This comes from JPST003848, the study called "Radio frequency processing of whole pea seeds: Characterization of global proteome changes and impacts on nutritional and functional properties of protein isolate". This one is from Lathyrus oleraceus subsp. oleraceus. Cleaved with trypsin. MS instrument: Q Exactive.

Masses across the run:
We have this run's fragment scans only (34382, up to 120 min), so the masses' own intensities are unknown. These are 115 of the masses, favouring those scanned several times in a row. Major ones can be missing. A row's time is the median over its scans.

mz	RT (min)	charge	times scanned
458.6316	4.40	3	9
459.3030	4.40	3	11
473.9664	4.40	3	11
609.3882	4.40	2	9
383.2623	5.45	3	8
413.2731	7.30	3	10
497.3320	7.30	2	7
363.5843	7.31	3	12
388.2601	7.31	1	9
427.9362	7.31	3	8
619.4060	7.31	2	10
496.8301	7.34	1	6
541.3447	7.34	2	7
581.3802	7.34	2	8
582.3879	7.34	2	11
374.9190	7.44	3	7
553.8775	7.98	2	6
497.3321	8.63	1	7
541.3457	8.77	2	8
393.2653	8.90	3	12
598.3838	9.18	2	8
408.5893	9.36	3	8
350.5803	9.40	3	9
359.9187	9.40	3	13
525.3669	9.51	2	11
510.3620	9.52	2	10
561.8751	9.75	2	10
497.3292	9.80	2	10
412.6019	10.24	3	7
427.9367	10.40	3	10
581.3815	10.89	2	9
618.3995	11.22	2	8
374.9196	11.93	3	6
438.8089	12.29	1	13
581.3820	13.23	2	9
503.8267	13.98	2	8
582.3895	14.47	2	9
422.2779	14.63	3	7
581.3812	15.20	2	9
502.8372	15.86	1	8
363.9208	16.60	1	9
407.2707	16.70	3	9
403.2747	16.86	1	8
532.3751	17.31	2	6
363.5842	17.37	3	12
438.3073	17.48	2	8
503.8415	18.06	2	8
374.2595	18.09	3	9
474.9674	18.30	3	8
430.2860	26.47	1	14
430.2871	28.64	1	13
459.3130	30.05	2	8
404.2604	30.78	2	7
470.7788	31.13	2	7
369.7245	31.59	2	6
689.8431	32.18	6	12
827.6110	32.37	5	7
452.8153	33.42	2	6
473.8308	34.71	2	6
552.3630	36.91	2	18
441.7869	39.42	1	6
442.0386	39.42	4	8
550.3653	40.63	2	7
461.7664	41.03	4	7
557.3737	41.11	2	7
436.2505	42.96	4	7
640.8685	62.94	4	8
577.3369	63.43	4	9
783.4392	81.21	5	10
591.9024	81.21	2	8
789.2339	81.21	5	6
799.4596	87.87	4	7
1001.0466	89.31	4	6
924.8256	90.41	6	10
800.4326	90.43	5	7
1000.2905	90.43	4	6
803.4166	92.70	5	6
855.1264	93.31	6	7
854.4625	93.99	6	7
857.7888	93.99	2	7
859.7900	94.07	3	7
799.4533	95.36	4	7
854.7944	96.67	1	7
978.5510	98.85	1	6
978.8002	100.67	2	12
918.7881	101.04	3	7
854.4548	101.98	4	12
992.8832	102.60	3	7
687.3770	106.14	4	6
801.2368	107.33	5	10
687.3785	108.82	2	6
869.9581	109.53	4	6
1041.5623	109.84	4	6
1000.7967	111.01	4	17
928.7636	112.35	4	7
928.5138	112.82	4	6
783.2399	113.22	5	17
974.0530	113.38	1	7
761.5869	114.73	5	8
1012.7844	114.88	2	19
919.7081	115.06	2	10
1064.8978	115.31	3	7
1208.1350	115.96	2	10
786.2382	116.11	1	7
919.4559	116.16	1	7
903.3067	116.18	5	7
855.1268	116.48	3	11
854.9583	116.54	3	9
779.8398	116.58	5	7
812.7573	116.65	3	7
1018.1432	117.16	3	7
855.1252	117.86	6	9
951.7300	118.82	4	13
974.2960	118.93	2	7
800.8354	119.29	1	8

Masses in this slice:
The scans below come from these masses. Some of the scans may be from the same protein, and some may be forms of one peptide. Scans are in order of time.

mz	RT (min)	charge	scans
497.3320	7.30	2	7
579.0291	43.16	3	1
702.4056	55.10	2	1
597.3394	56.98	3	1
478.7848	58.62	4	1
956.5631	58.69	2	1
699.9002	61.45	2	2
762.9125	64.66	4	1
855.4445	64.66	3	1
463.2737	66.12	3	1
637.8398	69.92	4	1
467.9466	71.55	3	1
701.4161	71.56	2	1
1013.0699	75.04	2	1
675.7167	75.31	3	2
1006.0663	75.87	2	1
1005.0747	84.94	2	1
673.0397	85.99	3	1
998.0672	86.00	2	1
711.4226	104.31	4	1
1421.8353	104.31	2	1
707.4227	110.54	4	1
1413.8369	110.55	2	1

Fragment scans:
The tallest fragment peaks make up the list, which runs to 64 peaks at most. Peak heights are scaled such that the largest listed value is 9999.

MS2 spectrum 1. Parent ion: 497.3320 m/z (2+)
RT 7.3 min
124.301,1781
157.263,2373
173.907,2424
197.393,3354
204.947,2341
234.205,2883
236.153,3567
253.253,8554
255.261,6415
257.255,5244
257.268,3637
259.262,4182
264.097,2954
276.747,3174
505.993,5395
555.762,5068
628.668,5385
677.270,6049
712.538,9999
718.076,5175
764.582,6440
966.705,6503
Peak annotations: nothing assigned
Proposed sequence: no reliable match

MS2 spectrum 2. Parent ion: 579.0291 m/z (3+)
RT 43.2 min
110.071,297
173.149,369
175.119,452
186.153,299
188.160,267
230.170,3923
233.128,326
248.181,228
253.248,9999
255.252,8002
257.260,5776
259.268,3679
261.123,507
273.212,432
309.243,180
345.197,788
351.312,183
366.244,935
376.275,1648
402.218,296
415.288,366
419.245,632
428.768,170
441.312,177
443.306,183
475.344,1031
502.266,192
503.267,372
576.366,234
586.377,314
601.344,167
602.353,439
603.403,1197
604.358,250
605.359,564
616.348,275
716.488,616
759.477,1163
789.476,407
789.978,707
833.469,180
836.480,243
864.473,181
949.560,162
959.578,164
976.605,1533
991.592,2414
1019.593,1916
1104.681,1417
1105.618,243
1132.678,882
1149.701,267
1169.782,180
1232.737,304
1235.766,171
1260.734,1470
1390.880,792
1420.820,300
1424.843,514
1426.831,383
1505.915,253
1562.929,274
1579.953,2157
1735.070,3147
Peak annotations: [(230.170, "intact tag"), (345.197, "b(1)"), (376.275, "y(1)"), (402.218, "b(2)"), (428.768, "b(4)²⁺"), (475.344, "y(2)"), (502.266, "int. PYIQ"), (586.377, "y(3)-NH3"), (603.403, "y(3)"), (716.488, "y(4)"), (759.477, "b(3)"), (959.578, "y(6)-NH3"), (976.605, "y(6)"), (991.592, "a(5)"), (1019.593, "b(5)"), (1104.681, "a(6)"), (1132.678, "b(6)"), (1232.737, "a(7)"), (1260.734, "b(7)"), (1390.880, "y(8)"), (1735.070, "prec")]
Proposed sequence: [+229.1629]-DGK[+229.1629]PYIQVK[+229.1629] (0.99)

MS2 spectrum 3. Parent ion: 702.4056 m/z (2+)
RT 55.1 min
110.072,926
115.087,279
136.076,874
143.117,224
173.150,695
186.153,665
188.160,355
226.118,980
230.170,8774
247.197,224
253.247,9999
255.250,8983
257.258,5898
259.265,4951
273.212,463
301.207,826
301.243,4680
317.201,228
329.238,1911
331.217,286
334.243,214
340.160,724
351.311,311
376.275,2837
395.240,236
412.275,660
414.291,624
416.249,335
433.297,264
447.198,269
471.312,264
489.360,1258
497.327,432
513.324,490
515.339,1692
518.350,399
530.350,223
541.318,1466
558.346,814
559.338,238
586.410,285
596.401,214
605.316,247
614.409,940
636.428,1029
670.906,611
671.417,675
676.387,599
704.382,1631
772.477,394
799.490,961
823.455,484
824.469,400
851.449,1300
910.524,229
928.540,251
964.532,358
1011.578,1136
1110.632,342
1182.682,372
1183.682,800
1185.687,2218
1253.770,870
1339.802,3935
Peak annotations: [(136.076, "imm Y"), (230.170, "intact tag"), (301.243, "a(1)"), (329.238, "b(1)"), (376.275, "y(1)"), (412.275, "b(2)-CH4SO"), (489.360, "y(2)"), (541.318, "b(3)-CH4SO"), (605.316, "b(3)"), (636.428, "y(3)"), (704.382, "b(4)-CH4SO"), (799.490, "y(4)"), (851.449, "b(5)-CH4SO"), (910.524, "y(5)-H2O"), (928.540, "y(5)"), (964.532, "b(6)-CH4SO")]
Proposed sequence: [+229.1629]-VM[+15.9949]EYFIK[+229.1629] (0.99)

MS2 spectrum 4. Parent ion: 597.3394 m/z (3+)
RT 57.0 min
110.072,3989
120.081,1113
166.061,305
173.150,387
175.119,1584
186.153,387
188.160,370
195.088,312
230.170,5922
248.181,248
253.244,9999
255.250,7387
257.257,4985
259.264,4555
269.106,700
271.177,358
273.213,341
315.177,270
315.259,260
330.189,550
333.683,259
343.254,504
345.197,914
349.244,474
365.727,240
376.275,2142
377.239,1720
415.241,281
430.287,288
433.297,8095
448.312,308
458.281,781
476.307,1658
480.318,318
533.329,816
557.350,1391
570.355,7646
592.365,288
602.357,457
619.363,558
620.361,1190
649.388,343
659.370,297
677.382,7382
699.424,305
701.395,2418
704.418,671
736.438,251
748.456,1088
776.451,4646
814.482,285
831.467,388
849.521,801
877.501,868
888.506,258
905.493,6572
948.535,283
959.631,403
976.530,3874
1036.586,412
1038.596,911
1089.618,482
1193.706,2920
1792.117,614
Peak annotations: [(110.072, "imm H"), (120.081, "imm F"), (195.088, "int. HG"), (230.170, "intact tag"), (269.106, "int. MH"), (349.244, "a(1)"), (376.275, "y(1)"), (377.239, "b(1)"), (433.297, "y(2)"), (448.312, "a(2)"), (476.307, "b(2)"), (533.329, "b(3)"), (570.355, "y(3)"), (592.365, "a(4)"), (620.361, "b(4)"), (649.388, "a(5)"), (659.370, "b(5)-H2O"), (677.382, "b(5)"), (701.395, "y(4)"), (748.456, "a(6)"), (776.451, "b(6)"), (814.482, "y(5)"), (877.501, "a(7)"), (905.493, "b(7)"), (948.535, "a(8)"), (976.530, "b(8)"), (1089.618, "b(9)")]
Proposed sequence: [+229.1629]-FVGSGVEAIMHGK[+229.1629] (0.99)

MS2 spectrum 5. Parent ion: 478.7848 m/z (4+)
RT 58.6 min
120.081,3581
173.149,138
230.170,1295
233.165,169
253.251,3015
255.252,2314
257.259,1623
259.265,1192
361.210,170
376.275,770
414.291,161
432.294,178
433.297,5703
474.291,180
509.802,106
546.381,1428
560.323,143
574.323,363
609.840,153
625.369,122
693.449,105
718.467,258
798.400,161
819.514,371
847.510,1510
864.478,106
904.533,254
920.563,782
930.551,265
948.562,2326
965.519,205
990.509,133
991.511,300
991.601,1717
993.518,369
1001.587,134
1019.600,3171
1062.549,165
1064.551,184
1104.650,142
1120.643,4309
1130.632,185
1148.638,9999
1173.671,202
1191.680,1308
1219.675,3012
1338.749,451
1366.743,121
Peak annotations: [(120.081, "imm F"), (230.170, "intact tag"), (361.210, "b(1)"), (376.275, "y(1)"), (433.297, "y(2)"), (546.381, "y(3)"), (693.449, "y(4)"), (718.467, "b(2)"), (819.514, "a(3)"), (847.510, "b(3)"), (920.563, "a(4)"), (930.551, "b(4)-H2O"), (948.562, "b(4)"), (991.601, "a(5)"), (1001.587, "b(5)-H2O"), (1019.600, "b(5)"), (1120.643, "a(6)"), (1130.632, "b(6)-H2O"), (1148.638, "b(6)"), (1191.680, "a(7)"), (1219.675, "b(7)"), (1338.749, "a(8)"), (1366.743, "b(8)")]
Proposed sequence: [+229.1629]-MK[+229.1629]ETAEAFLGK[+229.1629] (0.99)

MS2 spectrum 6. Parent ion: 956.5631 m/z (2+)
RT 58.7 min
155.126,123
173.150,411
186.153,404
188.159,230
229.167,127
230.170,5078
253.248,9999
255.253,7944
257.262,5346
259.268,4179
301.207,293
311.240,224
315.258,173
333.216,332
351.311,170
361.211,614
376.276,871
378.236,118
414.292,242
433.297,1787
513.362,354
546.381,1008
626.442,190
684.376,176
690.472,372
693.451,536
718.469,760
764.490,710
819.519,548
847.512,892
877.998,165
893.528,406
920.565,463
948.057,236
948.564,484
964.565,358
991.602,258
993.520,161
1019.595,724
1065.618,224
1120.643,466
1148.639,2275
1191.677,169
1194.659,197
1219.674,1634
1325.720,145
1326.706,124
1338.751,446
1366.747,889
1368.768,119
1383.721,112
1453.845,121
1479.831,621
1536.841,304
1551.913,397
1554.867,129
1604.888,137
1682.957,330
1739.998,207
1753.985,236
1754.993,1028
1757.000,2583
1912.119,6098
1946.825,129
The same neutral mass as scan 5, at another charge and at about the same time. Shared peaks include scan 5's b(5), b(6), b(7), b(8), y(1), y(2), y(3) and y(4).
Peak annotations: [(230.170, "intact tag"), (333.216, "a(1)"), (361.211, "b(1)"), (376.276, "y(1)"), (433.297, "y(2)"), (546.381, "y(3)"), (690.472, "a(2)"), (693.451, "y(4)"), (718.469, "b(2)"), (764.490, "y(5)"), (819.519, "a(3)"), (847.512, "b(3)"), (893.528, "y(6)"), (920.565, "a(4)"), (948.057, "prec-NH3²⁺"), (948.564, "b(4)"), (964.565, "y(7)"), (991.602, "a(5)"), (1019.595, "b(5)"), (1065.618, "y(8)"), (1120.643, "a(6)"), (1148.639, "b(6)"), (1191.677, "a(7)"), (1194.659, "y(9)"), (1219.674, "b(7)"), (1338.751, "a(8)"), (1366.747, "b(8)"), (1479.831, "b(9)"), (1536.841, "b(10)"), (1551.913, "y(10)"), (1912.119, "prec")]
Proposed sequence: [+229.1629]-MK[+229.1629]ETAEAFLGK[+229.1629] (0.99)

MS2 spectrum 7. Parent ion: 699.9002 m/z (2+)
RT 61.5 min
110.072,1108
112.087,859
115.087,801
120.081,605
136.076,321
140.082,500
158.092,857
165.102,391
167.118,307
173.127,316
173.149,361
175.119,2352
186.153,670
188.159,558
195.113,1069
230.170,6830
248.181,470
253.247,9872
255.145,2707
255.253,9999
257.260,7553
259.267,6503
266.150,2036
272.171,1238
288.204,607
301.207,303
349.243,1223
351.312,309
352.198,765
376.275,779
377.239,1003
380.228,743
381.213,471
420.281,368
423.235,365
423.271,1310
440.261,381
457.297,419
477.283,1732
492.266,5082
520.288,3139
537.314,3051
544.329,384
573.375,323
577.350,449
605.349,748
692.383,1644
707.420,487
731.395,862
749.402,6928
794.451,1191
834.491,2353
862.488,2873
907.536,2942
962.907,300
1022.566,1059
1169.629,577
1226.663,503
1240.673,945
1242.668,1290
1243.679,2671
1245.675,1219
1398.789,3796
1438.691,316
Peak annotations: [(112.087, "imm R-NH3"), (120.081, "imm F"), (158.092, "y(1)-NH3"), (175.119, "y(1)"), (230.170, "intact tag"), (255.145, "y(2)-NH3"), (266.150, "int. PPA"), (272.171, "y(2)"), (349.243, "a(1)"), (377.239, "b(1)"), (423.235, "y(4)-NH3"), (440.261, "y(4)"), (492.266, "b(2)"), (520.288, "y(5)-NH3"), (537.314, "y(5)"), (577.350, "a(3)"), (605.349, "b(3)"), (692.383, "b(4)"), (707.420, "y(7)"), (731.395, "b(5)-H2O"), (749.402, "b(5)"), (794.451, "y(8)"), (834.491, "a(6)"), (862.488, "b(6)"), (907.536, "y(9)"), (1022.566, "y(10)"), (1398.789, "prec")]
Proposed sequence: [+229.1629]-FDLSGIPPAPR (0.99)

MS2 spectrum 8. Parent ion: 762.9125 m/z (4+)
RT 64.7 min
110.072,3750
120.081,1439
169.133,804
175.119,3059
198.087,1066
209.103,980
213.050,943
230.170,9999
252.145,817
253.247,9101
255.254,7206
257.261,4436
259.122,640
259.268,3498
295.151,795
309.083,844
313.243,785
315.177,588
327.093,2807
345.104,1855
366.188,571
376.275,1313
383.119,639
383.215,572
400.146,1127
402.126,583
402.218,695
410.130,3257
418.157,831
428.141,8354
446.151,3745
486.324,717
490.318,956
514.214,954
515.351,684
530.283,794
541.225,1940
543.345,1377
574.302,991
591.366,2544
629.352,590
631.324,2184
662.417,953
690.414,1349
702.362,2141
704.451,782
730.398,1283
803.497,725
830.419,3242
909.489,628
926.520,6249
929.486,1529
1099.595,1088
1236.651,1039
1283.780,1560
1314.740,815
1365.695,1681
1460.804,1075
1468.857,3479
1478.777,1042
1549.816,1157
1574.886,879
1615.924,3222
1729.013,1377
Peak annotations: [(110.072, "imm H"), (230.170, "intact tag"), (376.275, "y(1)"), (402.218, "b(2)"), (490.318, "y(2)"), (574.302, "b(4)"), (591.366, "y(3)"), (631.324, "b(5)"), (702.362, "b(6)"), (704.451, "y(4)"), (830.419, "b(7)"), (929.486, "b(8)"), (1099.595, "b(10)"), (1236.651, "b(11)"), (1365.695, "b(12)"), (1478.777, "b(13)"), (1549.816, "b(14)")]
Proposed sequence: [+229.1629]-GDATGAQVVAHELAHSWTGNLITNK[+229.1629] (0.99)

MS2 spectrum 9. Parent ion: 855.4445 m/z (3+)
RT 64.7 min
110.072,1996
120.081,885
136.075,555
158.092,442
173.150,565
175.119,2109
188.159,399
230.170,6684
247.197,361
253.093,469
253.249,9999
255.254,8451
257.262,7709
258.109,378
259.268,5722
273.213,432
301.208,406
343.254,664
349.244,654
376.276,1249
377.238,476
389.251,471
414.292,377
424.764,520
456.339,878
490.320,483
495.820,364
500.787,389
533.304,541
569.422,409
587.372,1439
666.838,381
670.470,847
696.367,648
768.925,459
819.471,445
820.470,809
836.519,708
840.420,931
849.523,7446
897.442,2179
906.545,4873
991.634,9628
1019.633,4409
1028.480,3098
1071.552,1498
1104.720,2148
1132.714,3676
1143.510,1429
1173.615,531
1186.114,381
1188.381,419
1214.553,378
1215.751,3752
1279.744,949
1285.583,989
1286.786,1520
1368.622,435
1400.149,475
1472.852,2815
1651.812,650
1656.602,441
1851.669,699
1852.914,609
Peak annotations: [(120.081, "imm F"), (136.075, "imm Y"), (158.092, "y(1)-NH3"), (175.119, "y(1)"), (230.170, "intact tag"), (258.109, "int. AAD"), (349.244, "a(1)"), (377.238, "b(1)"), (389.251, "y(3)"), (533.304, "y(5)"), (696.367, "y(6)"), (768.925, "b(10)²⁺"), (840.420, "y(8)"), (849.523, "b(3)"), (897.442, "y(9)"), (906.545, "b(4)"), (991.634, "a(5)"), (1019.633, "b(5)"), (1028.480, "y(10)"), (1104.720, "a(6)"), (1132.714, "b(6)"), (1143.510, "y(11)"), (1214.553, "y(12)"), (1215.751, "b(7)-CH4SO"), (1279.744, "b(7)"), (1285.583, "y(13)"), (1286.786, "b(8)-CH4SO"), (1368.622, "y(14)-CH4SO"), (1472.852, "b(10)-CH4SO"), (1651.812, "y(17)-CH4SO")]
Proposed sequence: [+229.1629]-FK[+229.1629]DGILM[+15.9949]AADMGGSYGSTLR (0.99)

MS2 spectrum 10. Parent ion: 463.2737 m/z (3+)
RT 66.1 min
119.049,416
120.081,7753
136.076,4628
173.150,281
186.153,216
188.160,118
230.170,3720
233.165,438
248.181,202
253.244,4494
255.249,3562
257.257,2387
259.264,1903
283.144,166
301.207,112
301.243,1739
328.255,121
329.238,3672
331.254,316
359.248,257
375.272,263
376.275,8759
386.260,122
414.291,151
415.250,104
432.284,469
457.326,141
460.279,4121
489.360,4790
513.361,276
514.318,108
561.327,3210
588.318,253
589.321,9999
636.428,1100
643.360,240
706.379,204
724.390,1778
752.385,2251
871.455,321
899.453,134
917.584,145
Against scan 3, this peptide measures about 16.00 Da lighter. Shared peaks include that scan's b(1), y(1), y(2) and y(3). Moved by the same mass: scan 3's b(3) to 589.321.
Peak annotations: [(120.081, "imm F"), (136.076, "imm Y"), (230.170, "intact tag"), (301.243, "a(1)"), (329.238, "b(1)"), (359.248, "y(1)-NH3"), (376.275, "y(1)"), (432.284, "a(2)"), (460.279, "b(2)"), (489.360, "y(2)"), (561.327, "a(3)"), (589.321, "b(3)"), (636.428, "y(3)"), (724.390, "a(4)"), (752.385, "b(4)"), (871.455, "a(5)"), (899.453, "b(5)")]
Proposed sequence: [+229.1629]-VMEYFIK[+229.1629] (0.99)

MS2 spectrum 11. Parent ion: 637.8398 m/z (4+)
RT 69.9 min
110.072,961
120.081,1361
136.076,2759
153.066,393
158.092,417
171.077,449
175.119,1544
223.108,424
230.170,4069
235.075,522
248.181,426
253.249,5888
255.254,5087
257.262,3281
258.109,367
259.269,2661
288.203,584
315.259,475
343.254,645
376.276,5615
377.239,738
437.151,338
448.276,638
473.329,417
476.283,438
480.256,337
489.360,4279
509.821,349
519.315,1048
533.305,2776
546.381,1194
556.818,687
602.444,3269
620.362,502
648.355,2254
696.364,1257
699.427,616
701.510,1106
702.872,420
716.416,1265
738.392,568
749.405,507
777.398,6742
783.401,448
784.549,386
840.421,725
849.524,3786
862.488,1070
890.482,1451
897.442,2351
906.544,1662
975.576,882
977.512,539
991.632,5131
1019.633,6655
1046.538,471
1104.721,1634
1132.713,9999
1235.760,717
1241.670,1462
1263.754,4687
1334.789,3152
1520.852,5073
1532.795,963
Compared with scan 9, the neutral mass is about 15.98 Da lighter. The peaks in common include scan 9's b(4), b(5), b(6), y(1), y(5), y(6), y(8) and y(9). Moved by the same mass: that scan's b(7) to 1263.754.
Peak annotations: [(120.081, "imm F"), (136.076, "imm Y"), (158.092, "y(1)-NH3"), (175.119, "y(1)"), (230.170, "intact tag"), (258.109, "int. AAD"), (288.203, "y(2)"), (377.239, "b(1)"), (476.283, "y(4)"), (533.305, "y(5)"), (696.364, "y(6)"), (783.401, "y(7)"), (840.421, "y(8)"), (849.524, "b(3)"), (897.442, "y(9)"), (906.544, "b(4)"), (991.632, "a(5)"), (1019.633, "b(5)"), (1104.721, "a(6)"), (1132.713, "b(6)"), (1235.760, "a(7)"), (1263.754, "b(7)"), (1334.789, "b(8)"), (1520.852, "b(10)")]
Proposed sequence: [+229.1629]-FK[+229.1629]DGILMAADMGGSYGSTLR (0.99)
Probable second peptide in the scan: [+229.1629]-FAAEEISSM[+15.9949]VLIK[+229.1629], 3+, precursor 638.04. Ions: y(1) 376.276, b(2) 448.276, y(2) 489.360, b(3) 519.315, y(3) 602.444, b(4) 648.355, y(4) 701.510, b(5) 777.398, b(6) 890.482, b(7) 977.512

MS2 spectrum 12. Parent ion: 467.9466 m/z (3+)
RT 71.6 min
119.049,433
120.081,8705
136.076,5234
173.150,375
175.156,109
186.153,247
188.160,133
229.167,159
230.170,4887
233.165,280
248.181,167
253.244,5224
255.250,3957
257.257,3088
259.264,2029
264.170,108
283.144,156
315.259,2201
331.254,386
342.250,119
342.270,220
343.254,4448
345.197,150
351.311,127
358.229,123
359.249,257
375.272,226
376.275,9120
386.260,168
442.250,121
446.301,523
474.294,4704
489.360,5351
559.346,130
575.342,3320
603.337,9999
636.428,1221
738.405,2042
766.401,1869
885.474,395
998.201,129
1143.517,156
Peak annotations: [(120.081, "imm F"), (136.076, "imm Y"), (230.170, "intact tag"), (315.259, "a(1)"), (343.254, "b(1)"), (359.249, "y(1)-NH3"), (376.275, "y(1)"), (446.301, "a(2)"), (474.294, "b(2)"), (489.360, "y(2)"), (575.342, "a(3)"), (603.337, "b(3)"), (636.428, "y(3)"), (738.405, "a(4)"), (766.401, "b(4)")]
Proposed sequence: [+229.1629]-IMEYFIK[+229.1629] (0.99)

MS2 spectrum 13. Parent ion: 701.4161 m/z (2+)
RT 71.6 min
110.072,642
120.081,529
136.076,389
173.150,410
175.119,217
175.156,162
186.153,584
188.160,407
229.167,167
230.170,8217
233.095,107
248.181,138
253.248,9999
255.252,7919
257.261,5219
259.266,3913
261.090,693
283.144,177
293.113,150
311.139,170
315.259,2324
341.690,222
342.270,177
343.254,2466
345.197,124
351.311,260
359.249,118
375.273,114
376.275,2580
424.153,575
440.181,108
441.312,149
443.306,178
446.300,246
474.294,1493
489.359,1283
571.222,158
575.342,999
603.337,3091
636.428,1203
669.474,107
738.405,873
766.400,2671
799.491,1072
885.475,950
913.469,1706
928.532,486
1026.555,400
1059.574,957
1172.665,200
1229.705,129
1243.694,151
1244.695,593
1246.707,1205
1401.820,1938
Same neutral mass as scan 12, in a different charge state and at about the same time. The peaks in common include that scan's b(1), b(2), b(3), b(4), y(1), y(2) and y(3).
Peak annotations: [(120.081, "imm F"), (136.076, "imm Y"), (230.170, "intact tag"), (315.259, "a(1)"), (343.254, "b(1)"), (359.249, "y(1)-NH3"), (376.275, "y(1)"), (424.153, "int. MEY"), (440.181, "int. EYF"), (446.300, "a(2)"), (474.294, "b(2)"), (489.359, "y(2)"), (571.222, "int. MEYF"), (575.342, "a(3)"), (603.337, "b(3)"), (636.428, "y(3)"), (738.405, "a(4)"), (766.400, "b(4)"), (799.491, "y(4)"), (885.475, "a(5)"), (913.469, "b(5)"), (928.532, "y(5)"), (1026.555, "b(6)"), (1059.574, "y(6)"), (1401.820, "prec")]
Proposed sequence: [+229.1629]-IMEYFIK[+229.1629] (0.99)

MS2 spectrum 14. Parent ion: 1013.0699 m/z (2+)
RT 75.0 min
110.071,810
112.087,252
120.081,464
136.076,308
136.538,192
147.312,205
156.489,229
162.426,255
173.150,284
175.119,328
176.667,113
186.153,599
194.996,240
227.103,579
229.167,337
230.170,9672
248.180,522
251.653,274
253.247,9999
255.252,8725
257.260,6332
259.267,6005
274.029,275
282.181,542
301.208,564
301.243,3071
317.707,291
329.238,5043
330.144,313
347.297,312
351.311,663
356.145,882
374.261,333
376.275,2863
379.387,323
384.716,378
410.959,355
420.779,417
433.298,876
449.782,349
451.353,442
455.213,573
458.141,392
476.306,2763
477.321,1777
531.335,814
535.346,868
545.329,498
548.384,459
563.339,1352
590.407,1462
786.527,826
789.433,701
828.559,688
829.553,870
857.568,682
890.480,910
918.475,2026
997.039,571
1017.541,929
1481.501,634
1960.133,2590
Peak annotations: [(120.081, "imm F"), (230.170, "intact tag"), (301.243, "a(1)"), (329.238, "b(1)"), (356.145, "int. PEE"), (376.275, "y(1)"), (455.213, "int. PEEV"), (476.306, "b(2)"), (477.321, "y(2)"), (535.346, "a(3)"), (545.329, "b(3)-H2O"), (563.339, "b(3)"), (590.407, "y(3)"), (786.527, "y(5)-CH4SO"), (789.433, "b(5)"), (857.568, "y(6)-CH4SO"), (890.480, "a(6)"), (918.475, "b(6)"), (1017.541, "b(7)")]
Proposed sequence: [+229.1629]-VFSPEEVSAM[+15.9949]ILTK[+229.1629] (0.99)

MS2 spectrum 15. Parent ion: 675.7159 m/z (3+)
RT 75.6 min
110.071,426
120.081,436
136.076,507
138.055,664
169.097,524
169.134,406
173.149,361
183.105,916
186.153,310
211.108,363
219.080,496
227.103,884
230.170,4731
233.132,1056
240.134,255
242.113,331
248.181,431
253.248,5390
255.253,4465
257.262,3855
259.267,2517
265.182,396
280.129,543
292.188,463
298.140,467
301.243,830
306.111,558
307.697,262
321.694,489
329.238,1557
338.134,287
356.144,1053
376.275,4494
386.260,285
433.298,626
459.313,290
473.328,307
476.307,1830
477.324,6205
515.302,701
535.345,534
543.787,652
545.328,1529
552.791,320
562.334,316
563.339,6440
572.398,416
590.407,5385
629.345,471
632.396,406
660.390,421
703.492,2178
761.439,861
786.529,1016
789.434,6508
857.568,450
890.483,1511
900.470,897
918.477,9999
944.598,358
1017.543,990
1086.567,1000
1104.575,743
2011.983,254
The same neutral mass as scan 14, at another charge. Shared peaks include that scan's b(2), b(3), b(5), b(6), b(7), y(1), y(2) and y(3).
Peak annotations: [(120.081, "imm F"), (219.080, "int. AM[+15.9949]"), (227.103, "int. PE"), (230.170, "intact tag"), (301.243, "a(1)"), (306.111, "int. SAM[+15.9949]"), (329.238, "b(1)"), (338.134, "int. PEE-H2O"), (356.144, "int. PEE"), (376.275, "y(1)"), (459.313, "y(2)-H2O"), (476.307, "b(2)"), (477.324, "y(2)"), (535.345, "a(3)"), (545.328, "b(3)-H2O"), (563.339, "b(3)"), (572.398, "y(3)-H2O"), (590.407, "y(3)"), (632.396, "a(4)"), (660.390, "b(4)"), (703.492, "y(4)"), (761.439, "a(5)"), (786.529, "y(5)-CH4SO"), (789.434, "b(5)"), (857.568, "y(6)-CH4SO"), (890.483, "a(6)"), (900.470, "b(6)-H2O"), (918.477, "b(6)"), (944.598, "y(7)-CH4SO"), (1017.543, "b(7)"), (1086.567, "b(8)-H2O"), (1104.575, "b(8)")]
Proposed sequence: [+229.1629]-VFSPEEVSAM[+15.9949]ILTK[+229.1629] (0.99)

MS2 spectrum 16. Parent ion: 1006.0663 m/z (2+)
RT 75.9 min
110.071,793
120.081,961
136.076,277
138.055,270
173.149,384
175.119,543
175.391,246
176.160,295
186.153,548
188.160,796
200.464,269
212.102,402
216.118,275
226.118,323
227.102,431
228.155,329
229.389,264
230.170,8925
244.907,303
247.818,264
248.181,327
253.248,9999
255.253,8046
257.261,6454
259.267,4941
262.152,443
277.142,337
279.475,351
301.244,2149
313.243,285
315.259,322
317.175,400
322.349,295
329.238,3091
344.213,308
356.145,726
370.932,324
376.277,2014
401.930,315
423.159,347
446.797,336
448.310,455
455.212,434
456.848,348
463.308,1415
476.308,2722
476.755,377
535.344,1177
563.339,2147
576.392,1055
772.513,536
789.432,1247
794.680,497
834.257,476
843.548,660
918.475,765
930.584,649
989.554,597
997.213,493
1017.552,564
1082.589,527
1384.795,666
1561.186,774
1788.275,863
Peak annotations: [(120.081, "imm F"), (230.170, "intact tag"), (301.244, "a(1)"), (329.238, "b(1)"), (356.145, "int. PEE"), (376.277, "y(1)"), (448.310, "a(2)"), (455.212, "int. PEEV"), (463.308, "y(2)"), (476.308, "b(2)"), (535.344, "a(3)"), (563.339, "b(3)"), (576.392, "y(3)"), (772.513, "y(5)-CH4SO"), (789.432, "b(5)"), (843.548, "y(6)-CH4SO"), (918.475, "b(6)"), (930.584, "y(7)-CH4SO"), (989.554, "a(7)"), (1017.552, "b(7)"), (1384.795, "y(11)-CH4SO")]
Proposed sequence: [+229.1629]-VFSPEEVSAM[+15.9949]ILSK[+229.1629] (0.99)

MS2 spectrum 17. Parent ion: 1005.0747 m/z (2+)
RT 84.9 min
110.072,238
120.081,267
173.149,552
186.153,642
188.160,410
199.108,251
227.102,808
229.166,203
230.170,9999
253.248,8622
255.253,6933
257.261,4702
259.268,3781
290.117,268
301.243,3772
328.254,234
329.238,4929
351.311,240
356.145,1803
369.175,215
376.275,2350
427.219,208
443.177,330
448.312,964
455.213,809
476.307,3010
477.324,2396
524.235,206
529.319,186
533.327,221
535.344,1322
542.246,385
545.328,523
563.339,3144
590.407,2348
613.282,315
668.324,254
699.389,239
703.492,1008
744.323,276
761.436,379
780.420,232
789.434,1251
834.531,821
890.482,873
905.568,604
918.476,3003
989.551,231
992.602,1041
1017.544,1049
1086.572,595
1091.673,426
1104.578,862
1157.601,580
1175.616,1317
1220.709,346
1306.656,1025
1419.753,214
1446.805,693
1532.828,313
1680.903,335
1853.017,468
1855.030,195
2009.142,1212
Against scan 14, this peptide measures about 15.99 Da lighter. Shared peaks include that scan's b(2), b(3), b(5), b(6), b(7), y(1), y(2) and y(3).
Peak annotations: [(120.081, "imm F"), (199.108, "int. PE-CO"), (227.102, "int. PE"), (230.170, "intact tag"), (290.117, "int. SAM"), (301.243, "a(1)"), (329.238, "b(1)"), (356.145, "int. PEE"), (376.275, "y(1)"), (443.177, "int. SPEE"), (448.312, "a(2)"), (455.213, "int. PEEV"), (476.307, "b(2)"), (477.324, "y(2)"), (535.344, "a(3)"), (542.246, "int. PEEVS"), (545.328, "b(3)-H2O"), (563.339, "b(3)"), (590.407, "y(3)"), (613.282, "int. PEEVSA"), (703.492, "y(4)"), (761.436, "a(5)"), (789.434, "b(5)"), (834.531, "y(5)"), (890.482, "a(6)"), (905.568, "y(6)"), (918.476, "b(6)"), (989.551, "a(7)"), (992.602, "y(7)"), (1017.544, "b(7)"), (1086.572, "b(8)-H2O"), (1091.673, "y(8)"), (1104.578, "b(8)"), (1157.601, "b(9)-H2O"), (1175.616, "b(9)"), (1220.709, "y(9)"), (1306.656, "b(10)"), (1446.805, "y(11)"), (1532.828, "b(12)"), (1680.903, "y(13)"), (2009.142, "prec")]
Proposed sequence: [+229.1629]-VFSPEEVSAMILTK[+229.1629] (0.99)

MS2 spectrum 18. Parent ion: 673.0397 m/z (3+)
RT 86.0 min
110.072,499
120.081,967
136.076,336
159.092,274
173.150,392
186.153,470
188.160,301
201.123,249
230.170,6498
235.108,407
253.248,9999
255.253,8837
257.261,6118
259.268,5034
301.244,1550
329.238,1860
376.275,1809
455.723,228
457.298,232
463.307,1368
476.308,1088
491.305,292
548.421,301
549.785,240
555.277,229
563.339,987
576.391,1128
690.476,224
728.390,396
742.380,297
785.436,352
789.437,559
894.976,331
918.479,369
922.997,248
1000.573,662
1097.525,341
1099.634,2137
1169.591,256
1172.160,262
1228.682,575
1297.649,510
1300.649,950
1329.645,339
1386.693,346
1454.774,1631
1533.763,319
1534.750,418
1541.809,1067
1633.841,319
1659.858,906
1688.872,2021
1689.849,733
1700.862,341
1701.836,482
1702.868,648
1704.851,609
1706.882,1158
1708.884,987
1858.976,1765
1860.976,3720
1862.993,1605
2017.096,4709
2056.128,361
Peak annotations: nothing assigned
Proposed sequence: none found

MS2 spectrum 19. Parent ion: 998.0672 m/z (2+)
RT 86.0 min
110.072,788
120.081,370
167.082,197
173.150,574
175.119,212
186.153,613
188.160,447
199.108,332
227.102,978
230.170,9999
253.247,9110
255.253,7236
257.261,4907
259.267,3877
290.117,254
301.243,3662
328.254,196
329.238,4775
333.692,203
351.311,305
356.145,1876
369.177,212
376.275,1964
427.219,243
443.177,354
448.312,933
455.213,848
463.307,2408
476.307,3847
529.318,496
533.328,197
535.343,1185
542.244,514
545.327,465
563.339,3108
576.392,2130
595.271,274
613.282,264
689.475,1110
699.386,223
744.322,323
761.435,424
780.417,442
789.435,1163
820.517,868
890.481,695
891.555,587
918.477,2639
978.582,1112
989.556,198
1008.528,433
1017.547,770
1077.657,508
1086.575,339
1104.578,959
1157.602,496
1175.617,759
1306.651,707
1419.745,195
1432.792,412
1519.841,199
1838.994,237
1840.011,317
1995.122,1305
Against scan 16, this peptide measures about 16.00 Da lighter. Shared peaks include scan 16's b(2), b(3), b(5), b(6), b(7), y(1), y(2) and y(3).
Peak annotations: [(120.081, "imm F"), (199.108, "int. PE-CO"), (227.102, "int. PE"), (230.170, "intact tag"), (290.117, "int. SAM"), (301.243, "a(1)"), (329.238, "b(1)"), (356.145, "int. PEE"), (376.275, "y(1)"), (443.177, "int. SPEE"), (448.312, "a(2)"), (455.213, "int. PEEV"), (463.307, "y(2)"), (476.307, "b(2)"), (535.343, "a(3)"), (542.244, "int. PEEVS"), (545.327, "b(3)-H2O"), (563.339, "b(3)"), (576.392, "y(3)"), (613.282, "int. PEEVSA"), (689.475, "y(4)"), (761.435, "a(5)"), (789.435, "b(5)"), (820.517, "y(5)"), (890.481, "a(6)"), (891.555, "y(6)"), (918.477, "b(6)"), (978.582, "y(7)"), (989.556, "prec-NH3²⁺"), (1017.547, "b(7)"), (1077.657, "y(8)"), (1086.575, "b(8)-H2O"), (1104.578, "b(8)"), (1157.602, "b(9)-H2O"), (1175.617, "b(9)"), (1306.651, "b(10)"), (1419.745, "b(11)"), (1432.792, "y(11)"), (1995.122, "prec")]
Proposed sequence: [+229.1629]-VFSPEEVSAMILSK[+229.1629] (0.99)

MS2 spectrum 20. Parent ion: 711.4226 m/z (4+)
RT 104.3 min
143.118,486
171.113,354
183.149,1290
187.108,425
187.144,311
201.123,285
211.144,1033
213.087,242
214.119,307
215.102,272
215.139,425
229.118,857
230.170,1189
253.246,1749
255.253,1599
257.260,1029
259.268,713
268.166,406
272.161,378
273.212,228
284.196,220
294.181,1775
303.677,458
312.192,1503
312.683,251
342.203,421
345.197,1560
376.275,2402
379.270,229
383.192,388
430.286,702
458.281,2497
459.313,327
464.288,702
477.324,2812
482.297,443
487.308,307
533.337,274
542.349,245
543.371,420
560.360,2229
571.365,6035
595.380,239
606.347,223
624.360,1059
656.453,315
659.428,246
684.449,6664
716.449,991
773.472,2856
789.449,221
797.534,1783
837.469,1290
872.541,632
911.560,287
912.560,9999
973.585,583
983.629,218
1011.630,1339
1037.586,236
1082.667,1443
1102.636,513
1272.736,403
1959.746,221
Peak annotations: [(143.118, "int. VA-CO"), (171.113, "int. VA"), (183.149, "int. PL-CO"), (187.108, "int. DV-CO"), (187.144, "int. LT-CO"), (201.123, "int. TV"), (211.144, "int. PL"), (214.119, "int. VGG"), (215.102, "int. DV"), (215.139, "int. LT"), (229.118, "int. LD"), (230.170, "intact tag"), (268.166, "int. VAP"), (272.161, "int. TLG"), (284.196, "int. LGI"), (294.181, "int. PLT-H2O"), (303.677, "y(3)-H2O²⁺"), (312.192, "int. PLT"), (312.683, "y(3)²⁺"), (342.203, "int. LLD"), (345.197, "b(1)"), (376.275, "y(1)"), (383.192, "int. DVAP"), (430.286, "a(2)"), (458.281, "b(2)"), (459.313, "y(2)-H2O"), (477.324, "y(2)"), (482.297, "int. PLTLG"), (543.371, "a(3)"), (560.360, "y(3)-CH4SO"), (571.365, "b(3)"), (595.380, "int. PLTLGI"), (606.347, "y(3)-H2O"), (624.360, "y(3)"), (656.453, "a(4)"), (659.428, "y(4)-CH4SO"), (684.449, "b(4)"), (716.449, "y(5)-CH4SO"), (773.472, "y(6)-CH4SO"), (797.534, "b(5)"), (837.469, "y(6)"), (872.541, "y(7)-CH4SO"), (912.560, "b(6)"), (973.585, "y(8)-CH4SO"), (983.629, "a(7)"), (1011.630, "b(7)"), (1037.586, "y(8)"), (1082.667, "b(8)"), (1102.636, "y(9)-CH4SO"), (1272.736, "y(11)-CH4SO")]
Proposed sequence: [+229.1629]-DILLLDVAPLTLGIETVGGVM[+15.9949]TK[+229.1629] (0.99)

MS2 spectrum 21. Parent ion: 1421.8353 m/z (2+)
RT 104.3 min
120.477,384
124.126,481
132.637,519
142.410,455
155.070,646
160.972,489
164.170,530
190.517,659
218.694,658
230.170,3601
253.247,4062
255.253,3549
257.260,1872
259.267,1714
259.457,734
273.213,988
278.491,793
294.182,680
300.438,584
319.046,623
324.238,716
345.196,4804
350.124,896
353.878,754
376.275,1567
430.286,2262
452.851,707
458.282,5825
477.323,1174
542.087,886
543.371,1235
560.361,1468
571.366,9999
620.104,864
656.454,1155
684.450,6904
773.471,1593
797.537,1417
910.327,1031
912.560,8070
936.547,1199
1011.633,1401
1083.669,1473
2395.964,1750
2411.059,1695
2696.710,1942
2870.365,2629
Same neutral mass as scan 20, at another charge and at about the same time. The peaks in common include that scan's b(2), b(3), b(4), b(5), b(6), b(7), y(1) and y(2).
Peak annotations: [(230.170, "intact tag"), (345.196, "b(1)"), (376.275, "y(1)"), (430.286, "a(2)"), (458.282, "b(2)"), (477.323, "y(2)"), (543.371, "a(3)"), (560.361, "y(3)-CH4SO"), (571.366, "b(3)"), (656.454, "a(4)"), (684.450, "b(4)"), (773.471, "y(6)-CH4SO"), (797.537, "b(5)"), (912.560, "b(6)"), (936.547, "y(7)"), (1011.633, "b(7)")]
Proposed sequence: [+229.1629]-DILLLDVAPLTLGIETVGGVM[+15.9949]TK[+229.1629] (0.90)

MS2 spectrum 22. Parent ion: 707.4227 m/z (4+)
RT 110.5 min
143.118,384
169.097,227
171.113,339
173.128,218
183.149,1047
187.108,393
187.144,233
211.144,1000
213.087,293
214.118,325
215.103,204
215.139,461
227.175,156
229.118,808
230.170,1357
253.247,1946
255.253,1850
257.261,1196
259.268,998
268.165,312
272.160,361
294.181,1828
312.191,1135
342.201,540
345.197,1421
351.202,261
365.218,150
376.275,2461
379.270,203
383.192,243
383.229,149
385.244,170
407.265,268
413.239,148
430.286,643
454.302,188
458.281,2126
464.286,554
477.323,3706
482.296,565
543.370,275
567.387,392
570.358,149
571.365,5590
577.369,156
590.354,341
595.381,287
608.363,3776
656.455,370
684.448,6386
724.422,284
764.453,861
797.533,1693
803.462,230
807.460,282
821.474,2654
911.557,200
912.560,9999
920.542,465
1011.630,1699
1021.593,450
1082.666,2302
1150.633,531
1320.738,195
Against scan 21, the neutral mass is about 15.99 Da lighter. Recurring here: scan 21's b(2), b(3), b(4), b(5), b(6), b(7), y(1) and y(2). Moved by the same mass: that scan's y(7) to 920.542.
Peak annotations: [(143.118, "int. VA-CO"), (169.097, "int. AP"), (171.113, "int. VA"), (183.149, "int. PL-CO"), (187.108, "int. DV-CO"), (187.144, "int. LT-CO"), (211.144, "int. PL"), (214.118, "int. VGG"), (215.103, "int. DV"), (215.139, "int. LT"), (227.175, "int. IL"), (229.118, "int. LD"), (230.170, "intact tag"), (268.165, "int. VAP"), (272.160, "int. TLG"), (294.181, "int. PLT-H2O"), (312.191, "int. PLT"), (342.201, "int. LLD"), (345.197, "b(1)"), (376.275, "y(1)"), (383.192, "int. DVAP"), (383.229, "int. APLT"), (385.244, "int. LTLG"), (413.239, "int. LGIE"), (430.286, "a(2)"), (458.281, "b(2)"), (477.323, "y(2)"), (482.296, "int. PLTLG"), (543.370, "a(3)"), (571.365, "b(3)"), (590.354, "y(3)-H2O"), (595.381, "int. PLTLGI"), (608.363, "y(3)"), (656.455, "a(4)"), (684.448, "b(4)"), (764.453, "y(5)"), (797.533, "b(5)"), (803.462, "y(6)-H2O"), (821.474, "y(6)"), (912.560, "b(6)"), (920.542, "y(7)"), (1011.630, "b(7)"), (1021.593, "y(8)"), (1082.666, "b(8)"), (1150.633, "y(9)"), (1320.738, "y(11)")]
Proposed sequence: [+229.1629]-DILLLDVAPLTLGIETVGGVMTK[+229.1629] (0.99)

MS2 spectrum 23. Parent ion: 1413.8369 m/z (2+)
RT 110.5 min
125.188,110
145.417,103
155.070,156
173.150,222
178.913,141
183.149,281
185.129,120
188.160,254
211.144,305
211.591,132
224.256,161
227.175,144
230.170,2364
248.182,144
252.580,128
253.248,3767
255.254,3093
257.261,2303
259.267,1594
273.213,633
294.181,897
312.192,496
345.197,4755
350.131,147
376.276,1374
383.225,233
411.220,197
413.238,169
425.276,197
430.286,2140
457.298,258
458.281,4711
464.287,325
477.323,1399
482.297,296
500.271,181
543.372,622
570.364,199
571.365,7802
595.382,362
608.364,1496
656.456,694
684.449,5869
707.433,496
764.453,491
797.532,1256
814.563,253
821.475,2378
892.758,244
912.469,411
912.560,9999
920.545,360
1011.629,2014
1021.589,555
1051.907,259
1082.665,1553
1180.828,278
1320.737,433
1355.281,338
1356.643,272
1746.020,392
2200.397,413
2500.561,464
The same neutral mass as scan 22, at another charge and at about the same time. The peaks in common include scan 22's y(1), y(2), y(3), y(5), y(6), y(7), y(8) and y(11).
Peak annotations: [(183.149, "int. PL-CO"), (211.144, "int. PL"), (227.175, "int. IL"), (230.170, "intact tag"), (294.181, "int. PLT-H2O"), (312.192, "int. PLT"), (345.197, "b(1)"), (376.276, "y(1)"), (413.238, "int. LGIE"), (425.276, "int. PLTL"), (430.286, "a(2)"), (458.281, "b(2)"), (477.323, "y(2)"), (482.297, "int. PLTLG"), (543.372, "a(3)"), (571.365, "b(3)"), (595.382, "int. PLTLGI"), (608.364, "y(3)"), (656.456, "a(4)"), (684.449, "b(4)"), (707.433, "y(4)"), (764.453, "y(5)"), (797.532, "b(5)"), (821.475, "y(6)"), (912.560, "b(6)"), (920.545, "y(7)"), (1011.629, "b(7)"), (1021.589, "y(8)"), (1082.665, "b(8)"), (1320.737, "y(11)")]
Proposed sequence: [+229.1629]-DILLLDVAPLTLGIETVGGVMTK[+229.1629] (0.99)

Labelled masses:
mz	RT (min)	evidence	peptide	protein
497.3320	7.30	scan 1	unlabelled	-
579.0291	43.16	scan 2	[+229.1629]-DGK[+229.1629]PYIQVK[+229.1629]	Luminal-binding protein 4 (A0A9D4ZUR5)
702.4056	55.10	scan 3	[+229.1629]-VM[+15.9949]EYFIK[+229.1629]	Luminal-binding protein 4 (A0A9D4ZUR5)
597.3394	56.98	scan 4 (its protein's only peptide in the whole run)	[+229.1629]-FVGSGVEAIMHGK[+229.1629]	Uncharacterized protein (A0A9D5AQX0) (rests on one peptide)
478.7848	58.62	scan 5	[+229.1629]-MK[+229.1629]ETAEAFLGK[+229.1629]	Luminal-binding protein 4 (A0A9D4ZUR5)
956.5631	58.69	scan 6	[+229.1629]-MK[+229.1629]ETAEAFLGK[+229.1629]	Luminal-binding protein 4 (A0A9D4ZUR5)
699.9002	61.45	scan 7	[+229.1629]-FDLSGIPPAPR	Luminal-binding protein 4 (A0A9D4ZUR5)
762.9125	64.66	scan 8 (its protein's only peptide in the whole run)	[+229.1629]-GDATGAQVVAHELAHSWTGNLITNK[+229.1629]	Leucine aminopeptidase (A0A9D4WFU1) (rests on one peptide)
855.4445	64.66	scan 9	[+229.1629]-FK[+229.1629]DGILM[+15.9949]AADMGGSYGSTLR	Proteasome subunit beta (A0A9D4YML7)
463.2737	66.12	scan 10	[+229.1629]-VMEYFIK[+229.1629]	Luminal-binding protein 4 (A0A9D4ZUR5)
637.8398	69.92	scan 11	[+229.1629]-FK[+229.1629]DGILMAADMGGSYGSTLR	Proteasome subunit beta (A0A9D4YML7)
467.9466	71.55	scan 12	[+229.1629]-IMEYFIK[+229.1629]	a variant or close relative of Luminal-binding protein 4 (A0A9D4ZUR5)
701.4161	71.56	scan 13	[+229.1629]-IMEYFIK[+229.1629]	a variant or close relative of Luminal-binding protein 4 (A0A9D4ZUR5)
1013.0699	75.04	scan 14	[+229.1629]-VFSPEEVSAM[+15.9949]ILTK[+229.1629]	Luminal-binding protein 4 (A0A9D4ZUR5)
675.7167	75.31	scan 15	[+229.1629]-VFSPEEVSAM[+15.9949]ILTK[+229.1629]	Luminal-binding protein 4 (A0A9D4ZUR5)
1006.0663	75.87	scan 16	[+229.1629]-VFSPEEVSAM[+15.9949]ILSK[+229.1629]	a variant or close relative of Luminal-binding protein 4 (A0A9D4ZUR5)
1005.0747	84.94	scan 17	[+229.1629]-VFSPEEVSAMILTK[+229.1629]	Luminal-binding protein 4 (A0A9D4ZUR5)
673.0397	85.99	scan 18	unlabelled	-
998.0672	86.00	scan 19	[+229.1629]-VFSPEEVSAMILSK[+229.1629]	a variant or close relative of Luminal-binding protein 4 (A0A9D4ZUR5)
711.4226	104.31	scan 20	[+229.1629]-DILLLDVAPLTLGIETVGGVM[+15.9949]TK[+229.1629]	Luminal-binding protein 4 (A0A9D4ZUR5)
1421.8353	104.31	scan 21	[+229.1629]-DILLLDVAPLTLGIETVGGVM[+15.9949]TK[+229.1629]	Luminal-binding protein 4 (A0A9D4ZUR5)
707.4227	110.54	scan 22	[+229.1629]-DILLLDVAPLTLGIETVGGVMTK[+229.1629]	Luminal-binding protein 4 (A0A9D4ZUR5)
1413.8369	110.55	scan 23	[+229.1629]-DILLLDVAPLTLGIETVGGVMTK[+229.1629]	Luminal-binding protein 4 (A0A9D4ZUR5)

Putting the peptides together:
- Scans 2, 3, 5, 6, 7, 10, 12, 13, 14, 15, 16, 17, 19, 20, 21, 22 and 23: 8 peptides of Luminal-binding protein 4 (KIW84_070671, A0A9D4ZUR5) or of its close relatives.